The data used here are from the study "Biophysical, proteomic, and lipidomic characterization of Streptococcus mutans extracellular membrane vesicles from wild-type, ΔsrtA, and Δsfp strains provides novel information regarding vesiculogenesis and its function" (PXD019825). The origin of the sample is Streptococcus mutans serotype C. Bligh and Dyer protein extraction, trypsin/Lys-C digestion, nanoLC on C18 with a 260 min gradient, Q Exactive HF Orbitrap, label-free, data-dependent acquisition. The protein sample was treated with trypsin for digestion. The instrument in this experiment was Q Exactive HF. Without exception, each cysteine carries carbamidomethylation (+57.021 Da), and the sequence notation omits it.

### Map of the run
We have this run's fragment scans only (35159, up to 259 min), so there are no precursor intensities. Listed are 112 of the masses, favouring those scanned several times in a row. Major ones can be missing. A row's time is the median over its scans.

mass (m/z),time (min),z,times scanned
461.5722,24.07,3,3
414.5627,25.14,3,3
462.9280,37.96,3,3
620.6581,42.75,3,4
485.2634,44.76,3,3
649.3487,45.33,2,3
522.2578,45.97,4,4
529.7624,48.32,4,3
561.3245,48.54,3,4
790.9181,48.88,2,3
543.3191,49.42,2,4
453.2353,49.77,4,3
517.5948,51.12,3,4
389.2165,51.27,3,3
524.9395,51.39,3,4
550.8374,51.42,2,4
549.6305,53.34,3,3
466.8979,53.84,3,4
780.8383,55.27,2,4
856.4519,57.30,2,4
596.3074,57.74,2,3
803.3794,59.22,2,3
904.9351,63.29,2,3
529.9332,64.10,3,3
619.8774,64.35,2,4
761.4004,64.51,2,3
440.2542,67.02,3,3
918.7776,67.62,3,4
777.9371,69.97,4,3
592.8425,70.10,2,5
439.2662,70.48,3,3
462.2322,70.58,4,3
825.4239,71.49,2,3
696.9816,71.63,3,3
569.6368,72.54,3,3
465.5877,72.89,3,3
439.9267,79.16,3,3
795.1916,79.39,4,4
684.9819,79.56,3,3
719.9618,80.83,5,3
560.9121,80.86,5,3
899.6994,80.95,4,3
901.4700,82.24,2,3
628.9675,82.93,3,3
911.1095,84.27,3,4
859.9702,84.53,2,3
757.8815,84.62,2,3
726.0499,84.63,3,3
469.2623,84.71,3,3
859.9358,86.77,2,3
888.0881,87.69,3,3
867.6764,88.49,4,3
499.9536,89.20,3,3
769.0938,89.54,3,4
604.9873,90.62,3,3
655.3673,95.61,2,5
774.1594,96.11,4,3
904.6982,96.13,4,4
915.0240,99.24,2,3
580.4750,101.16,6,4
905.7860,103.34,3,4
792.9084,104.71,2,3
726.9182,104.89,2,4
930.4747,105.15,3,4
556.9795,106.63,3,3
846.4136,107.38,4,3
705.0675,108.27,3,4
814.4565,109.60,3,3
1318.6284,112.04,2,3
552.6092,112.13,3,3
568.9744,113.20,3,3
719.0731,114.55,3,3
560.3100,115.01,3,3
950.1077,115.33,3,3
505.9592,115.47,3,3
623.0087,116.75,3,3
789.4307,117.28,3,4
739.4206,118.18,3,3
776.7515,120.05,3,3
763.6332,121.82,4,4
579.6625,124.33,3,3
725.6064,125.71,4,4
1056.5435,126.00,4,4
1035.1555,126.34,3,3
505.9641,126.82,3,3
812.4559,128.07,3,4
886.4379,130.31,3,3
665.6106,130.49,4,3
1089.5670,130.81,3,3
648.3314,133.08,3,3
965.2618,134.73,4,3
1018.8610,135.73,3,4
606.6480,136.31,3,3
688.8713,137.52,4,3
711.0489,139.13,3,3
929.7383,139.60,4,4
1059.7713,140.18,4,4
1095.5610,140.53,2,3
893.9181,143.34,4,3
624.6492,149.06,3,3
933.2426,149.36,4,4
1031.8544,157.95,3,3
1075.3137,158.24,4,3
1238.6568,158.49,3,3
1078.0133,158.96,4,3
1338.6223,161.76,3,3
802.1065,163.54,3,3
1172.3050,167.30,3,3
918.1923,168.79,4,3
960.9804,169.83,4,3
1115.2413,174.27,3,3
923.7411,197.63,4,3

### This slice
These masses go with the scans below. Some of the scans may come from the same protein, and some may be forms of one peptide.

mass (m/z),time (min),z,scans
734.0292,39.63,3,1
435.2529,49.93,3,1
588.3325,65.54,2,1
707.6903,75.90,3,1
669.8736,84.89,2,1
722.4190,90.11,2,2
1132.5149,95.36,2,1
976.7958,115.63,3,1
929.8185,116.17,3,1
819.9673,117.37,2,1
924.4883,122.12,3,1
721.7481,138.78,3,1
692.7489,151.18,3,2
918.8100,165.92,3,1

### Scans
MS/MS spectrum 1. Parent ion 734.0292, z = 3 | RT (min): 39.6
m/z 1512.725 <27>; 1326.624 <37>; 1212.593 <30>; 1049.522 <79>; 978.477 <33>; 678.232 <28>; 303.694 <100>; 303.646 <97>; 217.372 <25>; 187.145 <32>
Putative peptide: ITEGSTVSVNYASGSSDRIEK
Chance of being right: 90%
Runners-up: -
Protein: Purine operon repressor (purR, Q8DVV6)
Assigned peaks: {"a2": 187.15, "y9": 978.48, "y10": 1049.52, "y11": 1212.59, "y12": 1326.62, "y14": 1512.73}

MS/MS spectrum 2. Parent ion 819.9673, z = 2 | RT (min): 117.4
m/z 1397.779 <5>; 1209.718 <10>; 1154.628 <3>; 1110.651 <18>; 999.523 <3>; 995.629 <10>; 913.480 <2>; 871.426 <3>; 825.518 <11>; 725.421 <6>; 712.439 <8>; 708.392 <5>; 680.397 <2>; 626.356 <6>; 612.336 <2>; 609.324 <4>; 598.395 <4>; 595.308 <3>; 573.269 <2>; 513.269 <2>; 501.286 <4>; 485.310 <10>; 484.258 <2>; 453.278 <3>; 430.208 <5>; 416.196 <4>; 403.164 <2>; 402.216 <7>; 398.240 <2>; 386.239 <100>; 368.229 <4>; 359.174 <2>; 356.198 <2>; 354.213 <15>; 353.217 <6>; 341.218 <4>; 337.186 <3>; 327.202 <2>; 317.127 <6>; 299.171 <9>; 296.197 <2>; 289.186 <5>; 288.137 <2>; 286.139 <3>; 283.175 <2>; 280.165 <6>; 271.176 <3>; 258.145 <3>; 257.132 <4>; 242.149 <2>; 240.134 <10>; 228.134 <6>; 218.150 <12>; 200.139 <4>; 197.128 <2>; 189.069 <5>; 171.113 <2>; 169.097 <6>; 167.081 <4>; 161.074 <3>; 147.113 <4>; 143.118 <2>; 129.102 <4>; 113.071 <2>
Putative peptide: no peptide assigned

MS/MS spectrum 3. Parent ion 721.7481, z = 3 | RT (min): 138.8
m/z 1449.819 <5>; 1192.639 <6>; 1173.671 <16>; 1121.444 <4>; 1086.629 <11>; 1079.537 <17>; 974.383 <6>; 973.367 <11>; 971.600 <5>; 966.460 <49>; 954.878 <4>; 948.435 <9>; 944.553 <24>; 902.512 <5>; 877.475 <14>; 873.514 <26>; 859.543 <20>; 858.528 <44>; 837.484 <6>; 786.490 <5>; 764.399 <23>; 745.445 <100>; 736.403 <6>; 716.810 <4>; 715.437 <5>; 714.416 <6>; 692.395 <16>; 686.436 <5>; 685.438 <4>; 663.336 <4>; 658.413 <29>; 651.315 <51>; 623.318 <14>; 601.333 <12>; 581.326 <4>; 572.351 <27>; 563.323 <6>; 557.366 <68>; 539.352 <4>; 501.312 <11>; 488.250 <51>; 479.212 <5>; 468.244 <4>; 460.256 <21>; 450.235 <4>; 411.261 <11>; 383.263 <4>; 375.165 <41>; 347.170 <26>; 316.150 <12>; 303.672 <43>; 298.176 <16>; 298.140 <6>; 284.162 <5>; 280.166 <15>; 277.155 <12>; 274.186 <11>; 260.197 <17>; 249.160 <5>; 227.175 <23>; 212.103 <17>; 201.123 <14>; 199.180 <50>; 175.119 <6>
Putative peptide: ILPGGYIYLSDLLSTPSILK
Chance of being right: 99%
Runners-up: -
Protein: Purine operon repressor (purR, Q8DVV6)
Assigned peaks: {"a2": 199.18, "internal PGG": 212.10, "b2": 227.18, "y2": 260.20, "internal PSI-H2O": 280.17, "internal LSD-H2O": 298.14, "internal PSI": 298.18, "internal LSD": 316.15, "internal PGGY": 375.17, "internal PSIL": 411.26, "internal YLSD": 479.21, "internal PGGYI": 488.25, "y5-H2O": 539.35, "y5": 557.37, "b6": 601.33, "internal PGGYIY": 651.32, "y6": 658.41, "b7": 714.42, "y7": 745.45, "y8": 858.53, "b8": 877.48, "y10": 1086.63, "y11": 1173.67, "y13": 1449.82}
Likely interfering peptide: ADDEQDEAVFVASTIANIVR [z=3] - y1 175.12, y2 274.19, y4 501.31, y5 572.35, y6 685.44, y8 873.51, y9 944.55, b9 973.37

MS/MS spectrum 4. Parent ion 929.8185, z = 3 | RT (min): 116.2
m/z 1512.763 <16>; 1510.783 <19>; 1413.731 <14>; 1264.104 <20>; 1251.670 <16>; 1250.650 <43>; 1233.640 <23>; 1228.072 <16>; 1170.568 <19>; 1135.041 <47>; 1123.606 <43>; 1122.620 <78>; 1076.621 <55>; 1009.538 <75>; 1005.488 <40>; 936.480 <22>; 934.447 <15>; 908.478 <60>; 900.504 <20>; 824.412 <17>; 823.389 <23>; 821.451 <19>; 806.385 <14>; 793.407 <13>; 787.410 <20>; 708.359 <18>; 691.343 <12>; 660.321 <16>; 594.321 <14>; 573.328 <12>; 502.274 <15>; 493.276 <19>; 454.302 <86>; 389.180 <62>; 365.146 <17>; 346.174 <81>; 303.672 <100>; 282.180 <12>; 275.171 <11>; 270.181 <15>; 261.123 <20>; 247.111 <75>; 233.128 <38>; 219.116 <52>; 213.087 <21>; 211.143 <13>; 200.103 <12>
Putative peptide: M(+15.99)VVISNYLINNPYQLTSLNTFAQK
Chance of being right: 99%
Runners-up: -
Protein: Purine operon repressor (purR, Q8DVV6)
Assigned peaks: {"internal AQ": 200.10, "a2": 219.12, "internal PY-CO": 233.13, "b2": 247.11, "internal PY": 261.12, "y2": 275.17, "b3-CH4SO": 282.18, "b3": 346.17, "internal SNY": 365.15, "internal PYQ": 389.18, "y4": 493.28, "y5": 594.32, "y6-NH3": 691.34, "y6": 708.36, "b7-NH3": 806.39, "y7": 821.45, "b7": 823.39, "y8": 908.48, "b8": 936.48, "y9": 1009.54, "y10": 1122.62, "y11-NH3": 1233.64, "y11": 1250.65, "y12": 1413.73, "y13": 1510.78}

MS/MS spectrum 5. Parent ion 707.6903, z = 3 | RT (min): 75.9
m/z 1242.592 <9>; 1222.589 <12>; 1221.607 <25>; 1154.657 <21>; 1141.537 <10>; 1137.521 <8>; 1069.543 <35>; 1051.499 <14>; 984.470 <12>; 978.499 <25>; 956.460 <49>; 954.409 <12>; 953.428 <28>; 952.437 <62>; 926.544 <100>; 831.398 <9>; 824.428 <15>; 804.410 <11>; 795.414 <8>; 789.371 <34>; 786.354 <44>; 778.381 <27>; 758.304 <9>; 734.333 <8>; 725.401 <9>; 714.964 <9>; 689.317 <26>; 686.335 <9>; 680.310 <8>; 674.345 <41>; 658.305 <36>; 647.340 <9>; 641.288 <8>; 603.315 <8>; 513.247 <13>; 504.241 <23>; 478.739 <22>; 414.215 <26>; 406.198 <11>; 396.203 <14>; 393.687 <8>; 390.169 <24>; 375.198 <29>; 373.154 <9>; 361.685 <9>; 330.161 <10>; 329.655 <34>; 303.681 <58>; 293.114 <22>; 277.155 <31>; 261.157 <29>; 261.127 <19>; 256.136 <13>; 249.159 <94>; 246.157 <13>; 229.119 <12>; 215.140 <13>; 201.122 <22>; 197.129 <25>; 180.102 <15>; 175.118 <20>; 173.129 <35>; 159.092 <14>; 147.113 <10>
Putative peptide: HIYPM(+15.99)QIGLVYDAVENNK selected as M+1
Chance of being right: 90%
Runners-up: -
Protein: Osmoprotectant ABC transporter substrate-binding protein (IGS65_007395, A0AAX1K1X3)
Assigned peaks: {"y1": 147.11, "b4(2+)": 256.14, "y2": 261.16, "b5(2+)": 329.66, "internal PM(+15.99)Q": 373.15, "y3": 375.20, "b6(2+)": 393.69, "b3-H2O": 396.20, "b3": 414.22, "b8(2+)": 478.74, "y4": 504.24, "y5": 603.32, "b5": 658.31, "y6": 674.35, "b6": 786.35, "y7": 789.37, "y8": 952.44, "b8": 956.46, "y9": 1051.50, "b9": 1069.54, "y11": 1221.61}

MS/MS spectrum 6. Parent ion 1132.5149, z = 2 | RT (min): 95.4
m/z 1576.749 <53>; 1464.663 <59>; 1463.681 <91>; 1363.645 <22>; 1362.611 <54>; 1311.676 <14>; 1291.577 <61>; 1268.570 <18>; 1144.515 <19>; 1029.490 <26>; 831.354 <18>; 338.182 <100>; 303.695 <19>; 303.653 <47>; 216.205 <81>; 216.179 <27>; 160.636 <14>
Putative peptide: MNQDAQLTAFDVVNTYDYR
Chance of being right: 90%
Runners-up: -
Protein: Ribosomal RNA small subunit methyltransferase H (rsmH, Q8DVM7)
Assigned peaks: {"y2": 338.18, "y6": 831.35, "y8": 1029.49, "y9": 1144.52, "y10": 1291.58, "y11": 1362.61, "y12": 1463.68, "y13": 1576.75}

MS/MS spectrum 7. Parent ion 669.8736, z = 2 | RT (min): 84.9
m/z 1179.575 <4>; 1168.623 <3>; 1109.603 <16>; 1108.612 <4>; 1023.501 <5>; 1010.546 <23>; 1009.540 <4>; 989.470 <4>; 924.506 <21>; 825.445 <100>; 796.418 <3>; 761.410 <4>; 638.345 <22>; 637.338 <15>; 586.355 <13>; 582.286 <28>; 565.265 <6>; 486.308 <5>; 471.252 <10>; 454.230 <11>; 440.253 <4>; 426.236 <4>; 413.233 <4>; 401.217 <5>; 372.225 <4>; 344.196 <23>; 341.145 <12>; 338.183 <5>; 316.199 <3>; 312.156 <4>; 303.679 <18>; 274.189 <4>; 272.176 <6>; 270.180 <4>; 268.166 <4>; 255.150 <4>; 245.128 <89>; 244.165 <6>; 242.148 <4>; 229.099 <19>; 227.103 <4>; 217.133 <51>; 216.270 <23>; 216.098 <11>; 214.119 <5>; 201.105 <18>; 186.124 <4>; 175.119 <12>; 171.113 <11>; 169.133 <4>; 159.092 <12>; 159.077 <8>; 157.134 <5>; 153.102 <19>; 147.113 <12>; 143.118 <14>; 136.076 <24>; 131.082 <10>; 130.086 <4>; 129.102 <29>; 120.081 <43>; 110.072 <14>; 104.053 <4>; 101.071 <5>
Putative peptide: GLPFVPENLQPK
Chance of being right: 99%
Runners-up: -
Protein: Ribosomal RNA small subunit methyltransferase H (rsmH, Q8DVM7)
Assigned peaks: {"immonium Q": 101.07, "immonium F": 120.08, "y1-H2O": 129.10, "y1-NH3": 130.09, "a2": 143.12, "y1": 147.11, "b2-H2O": 153.10, "b2": 171.11, "y2": 244.17, "b3": 268.17, "internal PEN": 341.15, "internal PFV": 344.20, "y3": 372.23, "y7(2+)": 413.23, "internal PENL": 454.23, "internal PENLQ": 582.29, "y7": 825.45, "y8": 924.51, "y10": 1168.62}

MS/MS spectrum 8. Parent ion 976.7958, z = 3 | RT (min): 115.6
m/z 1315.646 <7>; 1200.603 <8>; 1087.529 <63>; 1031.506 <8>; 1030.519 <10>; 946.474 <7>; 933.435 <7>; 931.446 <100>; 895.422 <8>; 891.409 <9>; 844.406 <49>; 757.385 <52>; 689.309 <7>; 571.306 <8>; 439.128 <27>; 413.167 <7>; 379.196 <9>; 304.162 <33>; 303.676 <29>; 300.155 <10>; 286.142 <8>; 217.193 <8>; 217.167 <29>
Putative peptide: LADEGIYEIDGICYDLGVSSPQLDER selected as M+1
Chance of being right: 90%
Runners-up: -
Protein: Ribosomal RNA small subunit methyltransferase H (rsmH, Q8DVM7)
Assigned peaks: {"b3": 300.16, "y2": 304.16, "y6(2+)": 379.20, "internal CYD": 439.13, "y6": 757.39, "y7": 844.41, "b8": 891.41, "y8": 931.45, "y9": 1030.52, "y10": 1087.53, "y12": 1315.65}

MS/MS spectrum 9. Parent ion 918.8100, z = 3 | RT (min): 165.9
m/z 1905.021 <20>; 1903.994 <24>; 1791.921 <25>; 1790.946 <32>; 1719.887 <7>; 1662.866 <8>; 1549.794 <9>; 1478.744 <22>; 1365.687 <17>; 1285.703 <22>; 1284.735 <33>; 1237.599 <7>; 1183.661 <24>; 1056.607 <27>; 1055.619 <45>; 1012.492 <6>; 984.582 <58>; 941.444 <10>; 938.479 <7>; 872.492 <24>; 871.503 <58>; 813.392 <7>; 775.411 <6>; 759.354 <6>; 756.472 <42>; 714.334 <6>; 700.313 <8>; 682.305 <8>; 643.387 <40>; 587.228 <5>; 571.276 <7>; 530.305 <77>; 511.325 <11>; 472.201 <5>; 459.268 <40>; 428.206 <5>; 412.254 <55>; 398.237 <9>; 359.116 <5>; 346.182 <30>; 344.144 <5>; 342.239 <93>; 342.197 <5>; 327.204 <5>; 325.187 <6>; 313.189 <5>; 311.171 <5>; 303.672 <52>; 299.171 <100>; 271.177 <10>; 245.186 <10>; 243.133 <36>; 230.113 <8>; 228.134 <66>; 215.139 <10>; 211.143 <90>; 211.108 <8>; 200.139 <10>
Putative peptide: IEVNDELGAAEESLTQALDLLALNGR
Chance of being right: 99%
Runners-up: -
Protein: Ribosomal RNA small subunit methyltransferase H (rsmH, Q8DVM7)
Assigned peaks: {"a2": 215.14, "b2": 243.13, "internal ALN": 299.17, "internal QAL": 313.19, "b3": 342.20, "y3": 346.18, "internal NDE": 359.12, "internal LALN": 412.25, "y4": 459.27, "internal NDEL": 472.20, "y5": 530.31, "b5": 571.28, "y6": 643.39, "b6-H2O": 682.31, "b6": 700.31, "y7": 756.47, "b7": 813.39, "y8": 871.50, "b9": 941.44, "y9": 984.58, "b10": 1012.49, "y10": 1055.62, "y11": 1183.66, "y12": 1284.74}

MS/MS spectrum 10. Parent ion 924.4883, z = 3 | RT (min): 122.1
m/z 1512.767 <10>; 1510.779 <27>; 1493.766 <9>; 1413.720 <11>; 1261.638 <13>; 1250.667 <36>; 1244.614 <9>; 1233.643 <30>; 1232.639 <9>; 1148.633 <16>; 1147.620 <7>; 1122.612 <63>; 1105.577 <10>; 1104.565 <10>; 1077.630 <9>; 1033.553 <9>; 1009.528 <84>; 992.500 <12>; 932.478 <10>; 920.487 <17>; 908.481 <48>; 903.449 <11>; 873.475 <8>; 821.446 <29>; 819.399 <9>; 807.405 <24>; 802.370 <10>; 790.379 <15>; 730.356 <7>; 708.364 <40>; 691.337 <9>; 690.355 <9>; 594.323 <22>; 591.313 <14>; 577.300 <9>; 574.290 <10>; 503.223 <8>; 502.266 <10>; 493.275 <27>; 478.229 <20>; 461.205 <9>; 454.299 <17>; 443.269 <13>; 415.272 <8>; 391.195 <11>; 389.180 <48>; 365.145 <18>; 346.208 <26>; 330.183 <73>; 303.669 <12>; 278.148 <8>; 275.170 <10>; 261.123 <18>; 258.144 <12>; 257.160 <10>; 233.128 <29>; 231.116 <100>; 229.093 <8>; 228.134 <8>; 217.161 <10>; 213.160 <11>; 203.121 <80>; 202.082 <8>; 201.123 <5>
Against scan 4, the neutral mass is about 15.99 Da lighter. The peaks in common include that scan's y6, y7, y8, y9, y10, y11, y12 and y13. Moved by the same mass: that scan's b2 to 231.12, b3 to 330.18, b7 to 807.41, b8 to 920.49.
Putative peptide: MVVISNYLINNPYQLTSLNTFAQK
Chance of being right: 99%
Runners-up: -
Protein: Purine operon repressor (purR, Q8DVV6)
Assigned peaks: {"internal IS": 201.12, "internal SN": 202.08, "a2": 203.12, "internal VI": 213.16, "internal IN": 228.13, "internal NN": 229.09, "b2": 231.12, "internal PY-CO": 233.13, "y2-H2O": 257.16, "y2-NH3": 258.14, "internal PY": 261.12, "y2": 275.17, "b3": 330.18, "y3": 346.21, "internal SNY": 365.15, "internal PYQ": 389.18, "internal NYL": 391.20, "a4": 415.27, "b4": 443.27, "internal ISNY": 478.23, "y4": 493.28, "internal PYQL": 502.27, "internal NPYQ": 503.22, "y5-NH3": 577.30, "y5": 594.32, "y6-H2O": 690.36, "y6-NH3": 691.34, "y6": 708.36, "b7-NH3": 790.38, "b7": 807.41, "y7": 821.45, "y8": 908.48, "b8": 920.49, "y9-NH3": 992.50, "y9": 1009.53, "y10-NH3": 1105.58, "y10": 1122.61, "b10": 1147.62, "y11-NH3": 1233.64, "y11": 1250.67, "y12": 1413.72, "y13-NH3": 1493.77, "y13": 1510.78}

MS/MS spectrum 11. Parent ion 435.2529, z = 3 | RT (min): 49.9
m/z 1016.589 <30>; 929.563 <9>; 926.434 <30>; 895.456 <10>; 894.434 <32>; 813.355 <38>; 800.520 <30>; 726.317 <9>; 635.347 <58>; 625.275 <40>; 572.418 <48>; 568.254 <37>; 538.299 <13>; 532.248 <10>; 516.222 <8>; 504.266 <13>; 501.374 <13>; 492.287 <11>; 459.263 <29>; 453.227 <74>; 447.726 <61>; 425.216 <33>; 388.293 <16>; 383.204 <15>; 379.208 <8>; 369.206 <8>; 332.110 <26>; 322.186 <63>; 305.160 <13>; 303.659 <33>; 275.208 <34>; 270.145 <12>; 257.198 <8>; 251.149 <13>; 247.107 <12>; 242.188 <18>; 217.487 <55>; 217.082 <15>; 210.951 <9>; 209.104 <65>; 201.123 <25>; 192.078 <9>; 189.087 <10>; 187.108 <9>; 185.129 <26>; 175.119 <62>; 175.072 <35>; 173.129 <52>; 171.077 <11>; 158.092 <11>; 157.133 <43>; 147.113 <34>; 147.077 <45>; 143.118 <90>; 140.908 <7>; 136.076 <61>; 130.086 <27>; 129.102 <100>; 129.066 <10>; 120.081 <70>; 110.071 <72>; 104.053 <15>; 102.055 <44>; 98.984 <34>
Putative peptide: SSISEDIAIIKK
Chance of being right: 99%
Runners-up: -
Protein: Purine operon repressor (purR, Q8DVV6)
Assigned peaks: {"immonium E": 102.06, "y1-H2O": 129.10, "y1-NH3": 130.09, "a2": 147.08, "y1": 147.11, "b2": 175.07, "y2-H2O": 257.20, "b3-H2O": 270.15, "y2": 275.21, "y3": 388.29, "y4": 501.37, "y5": 572.42, "y7": 800.52, "y8": 929.56, "y9": 1016.59}

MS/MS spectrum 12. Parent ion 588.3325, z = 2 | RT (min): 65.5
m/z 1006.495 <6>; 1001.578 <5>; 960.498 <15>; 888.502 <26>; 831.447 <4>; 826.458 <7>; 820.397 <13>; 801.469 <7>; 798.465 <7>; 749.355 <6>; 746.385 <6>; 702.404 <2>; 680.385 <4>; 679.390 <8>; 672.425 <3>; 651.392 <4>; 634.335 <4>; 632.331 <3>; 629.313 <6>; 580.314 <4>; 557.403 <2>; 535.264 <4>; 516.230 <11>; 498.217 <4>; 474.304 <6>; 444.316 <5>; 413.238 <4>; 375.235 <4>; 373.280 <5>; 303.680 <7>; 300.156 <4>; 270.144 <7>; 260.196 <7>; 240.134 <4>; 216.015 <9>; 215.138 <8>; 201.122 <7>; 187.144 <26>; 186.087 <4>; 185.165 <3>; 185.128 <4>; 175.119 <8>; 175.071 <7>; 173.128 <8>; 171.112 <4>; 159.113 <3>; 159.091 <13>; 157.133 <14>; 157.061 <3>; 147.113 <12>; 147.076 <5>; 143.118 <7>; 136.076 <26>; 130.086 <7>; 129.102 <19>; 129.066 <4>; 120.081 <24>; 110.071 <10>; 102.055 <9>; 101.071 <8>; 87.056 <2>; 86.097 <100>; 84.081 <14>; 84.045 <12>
Relative to scan 11, the neutral mass is about 128.09 Da lighter. Recurring here: scan 11's b2 and y1. Shifted by that mass: scan 11's y4 to 373.28 (y3 here), y7 to 672.43 (y6 here), y8 to 801.47 (y7 here), y9 to 888.50 (y8 here).
Putative peptide: SSISEDIAIIK
Chance of being right: 99%
Runners-up: -
Protein: Purine operon repressor (purR, Q8DVV6)
Assigned peaks: {"immonium E-H2O": 84.05, "immonium K-NH3": 84.08, "immonium L/I": 86.10, "immonium E": 102.06, "y1-H2O": 129.10, "y1-NH3": 130.09, "a2": 147.08, "y1": 147.11, "b2-H2O": 157.06, "b2": 175.07, "y2": 260.20, "b3-H2O": 270.14, "internal DIA": 300.16, "y3": 373.28, "internal DIAI": 413.24, "y4": 444.32, "y5": 557.40, "y6": 672.43, "y7": 801.47, "y8": 888.50, "y9": 1001.58}

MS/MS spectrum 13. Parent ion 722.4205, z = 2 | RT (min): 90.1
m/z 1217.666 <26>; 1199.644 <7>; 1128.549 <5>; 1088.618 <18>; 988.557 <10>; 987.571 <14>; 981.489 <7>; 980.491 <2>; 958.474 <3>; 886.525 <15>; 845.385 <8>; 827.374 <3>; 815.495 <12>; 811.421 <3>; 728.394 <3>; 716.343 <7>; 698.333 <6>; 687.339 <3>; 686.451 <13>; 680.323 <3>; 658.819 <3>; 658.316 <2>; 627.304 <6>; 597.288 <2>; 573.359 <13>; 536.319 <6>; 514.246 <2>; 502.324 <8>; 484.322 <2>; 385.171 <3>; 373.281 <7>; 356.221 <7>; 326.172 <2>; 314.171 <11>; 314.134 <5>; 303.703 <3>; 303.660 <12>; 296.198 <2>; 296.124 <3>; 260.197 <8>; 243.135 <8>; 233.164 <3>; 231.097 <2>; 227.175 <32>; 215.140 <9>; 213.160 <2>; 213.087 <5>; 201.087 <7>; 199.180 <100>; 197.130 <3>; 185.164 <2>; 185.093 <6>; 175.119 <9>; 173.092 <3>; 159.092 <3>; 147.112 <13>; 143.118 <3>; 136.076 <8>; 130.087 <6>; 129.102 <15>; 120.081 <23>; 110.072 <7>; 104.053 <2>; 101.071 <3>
Putative peptide: LIETTAELAEIIK
Chance of being right: 99%
Runners-up: -
Protein: Ribosomal RNA small subunit methyltransferase H (rsmH, Q8DVM7)
Assigned peaks: {"y1-H2O": 129.10, "y1-NH3": 130.09, "y1": 147.11, "internal TA": 173.09, "a2": 199.18, "internal AE": 201.09, "internal ET-H2O": 213.09, "internal IE-CO": 215.14, "b2": 227.18, "internal ET": 231.10, "internal IE": 243.14, "y2": 260.20, "internal AEL": 314.17, "b3": 356.22, "y3": 373.28, "y4": 502.32, "y5": 573.36, "y6": 686.45, "y7": 815.50, "y8": 886.53, "y9": 987.57, "y10": 1088.62, "y11-H2O": 1199.64, "y11": 1217.67}

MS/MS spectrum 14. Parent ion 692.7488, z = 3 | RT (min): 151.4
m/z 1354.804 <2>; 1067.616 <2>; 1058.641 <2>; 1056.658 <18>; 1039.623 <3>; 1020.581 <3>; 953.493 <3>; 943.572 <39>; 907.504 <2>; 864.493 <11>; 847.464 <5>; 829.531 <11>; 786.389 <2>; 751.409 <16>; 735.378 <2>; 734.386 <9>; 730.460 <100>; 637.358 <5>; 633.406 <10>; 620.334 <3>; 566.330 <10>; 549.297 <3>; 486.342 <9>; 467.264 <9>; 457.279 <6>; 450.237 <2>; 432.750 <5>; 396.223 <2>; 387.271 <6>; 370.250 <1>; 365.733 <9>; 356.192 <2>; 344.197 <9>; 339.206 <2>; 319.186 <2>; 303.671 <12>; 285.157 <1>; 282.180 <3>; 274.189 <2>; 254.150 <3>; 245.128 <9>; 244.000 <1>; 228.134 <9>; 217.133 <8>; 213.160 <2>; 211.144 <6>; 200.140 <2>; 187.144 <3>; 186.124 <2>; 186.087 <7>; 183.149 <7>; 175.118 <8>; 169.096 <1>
Putative peptide: GVPLANAVANILNVPFVIVR
Chance of being right: 99%
Runners-up: -
Protein: Purine operon repressor (purR, Q8DVV6)
Assigned peaks: {"y1": 175.12, "internal PL-CO": 183.15, "internal AN": 186.09, "internal NI-CO": 200.14, "internal PL": 211.14, "internal VI": 213.16, "internal PF-CO": 217.13, "internal NI": 228.13, "internal PF": 245.13, "b3": 254.15, "y2": 274.19, "internal PLA": 282.18, "internal NAV": 285.16, "internal VPF": 344.20, "internal ANAV": 356.19, "y6(2+)": 365.73, "y3-NH3": 370.25, "y3": 387.27, "internal PLAN": 396.22, "internal PFVI": 457.28, "internal PLANA": 467.26, "y4": 486.34, "internal PLANAV": 566.33, "y5": 633.41, "y6": 730.46, "y7": 829.53, "b10": 907.50, "y8": 943.57, "b11": 1020.58, "y9-NH3": 1039.62, "y9": 1056.66, "y12": 1354.80}

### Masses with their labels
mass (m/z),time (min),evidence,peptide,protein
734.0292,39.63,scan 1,ITEGSTVSVNYASGSSDRIEK,purR
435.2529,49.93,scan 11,SSISEDIAIIKK,purR
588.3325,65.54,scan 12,SSISEDIAIIK,purR
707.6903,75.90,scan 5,HIYPM(+15.99)QIGLVYDAVENNK selected as M+1,Osmoprotectant ABC transporter substrate-binding protein (A0AAX1K1X3)
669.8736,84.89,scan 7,GLPFVPENLQPK,rsmH
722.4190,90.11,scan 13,LIETTAELAEIIK,rsmH
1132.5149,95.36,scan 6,MNQDAQLTAFDVVNTYDYR,rsmH
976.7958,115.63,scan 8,LADEGIYEIDGICYDLGVSSPQLDER selected as M+1,rsmH
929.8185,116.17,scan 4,M(+15.99)VVISNYLINNPYQLTSLNTFAQK,purR
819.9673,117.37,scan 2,unlabelled,-
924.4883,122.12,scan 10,MVVISNYLINNPYQLTSLNTFAQK,purR
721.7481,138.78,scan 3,ILPGGYIYLSDLLSTPSILK,purR
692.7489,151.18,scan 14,GVPLANAVANILNVPFVIVR,purR
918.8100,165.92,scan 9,IEVNDELGAAEESLTQALDLLALNGR,rsmH

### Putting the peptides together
- Scans 1, 3, 4, 10, 11, 12 and 14: 6 peptides of Purine operon repressor (purR, Q8DVV6). These scans cover residues 9-32, 38-49, 97-116, 141-160 and 165-185 of its 271 residues.
- Scans 6, 7, 8, 9 and 13: 5 peptides of Ribosomal RNA small subunit methyltransferase H (rsmH, Q8DVM7). These scans cover residues 91-116, 132-150, 180-192, 216-241 and 270-281 of its 316 residues.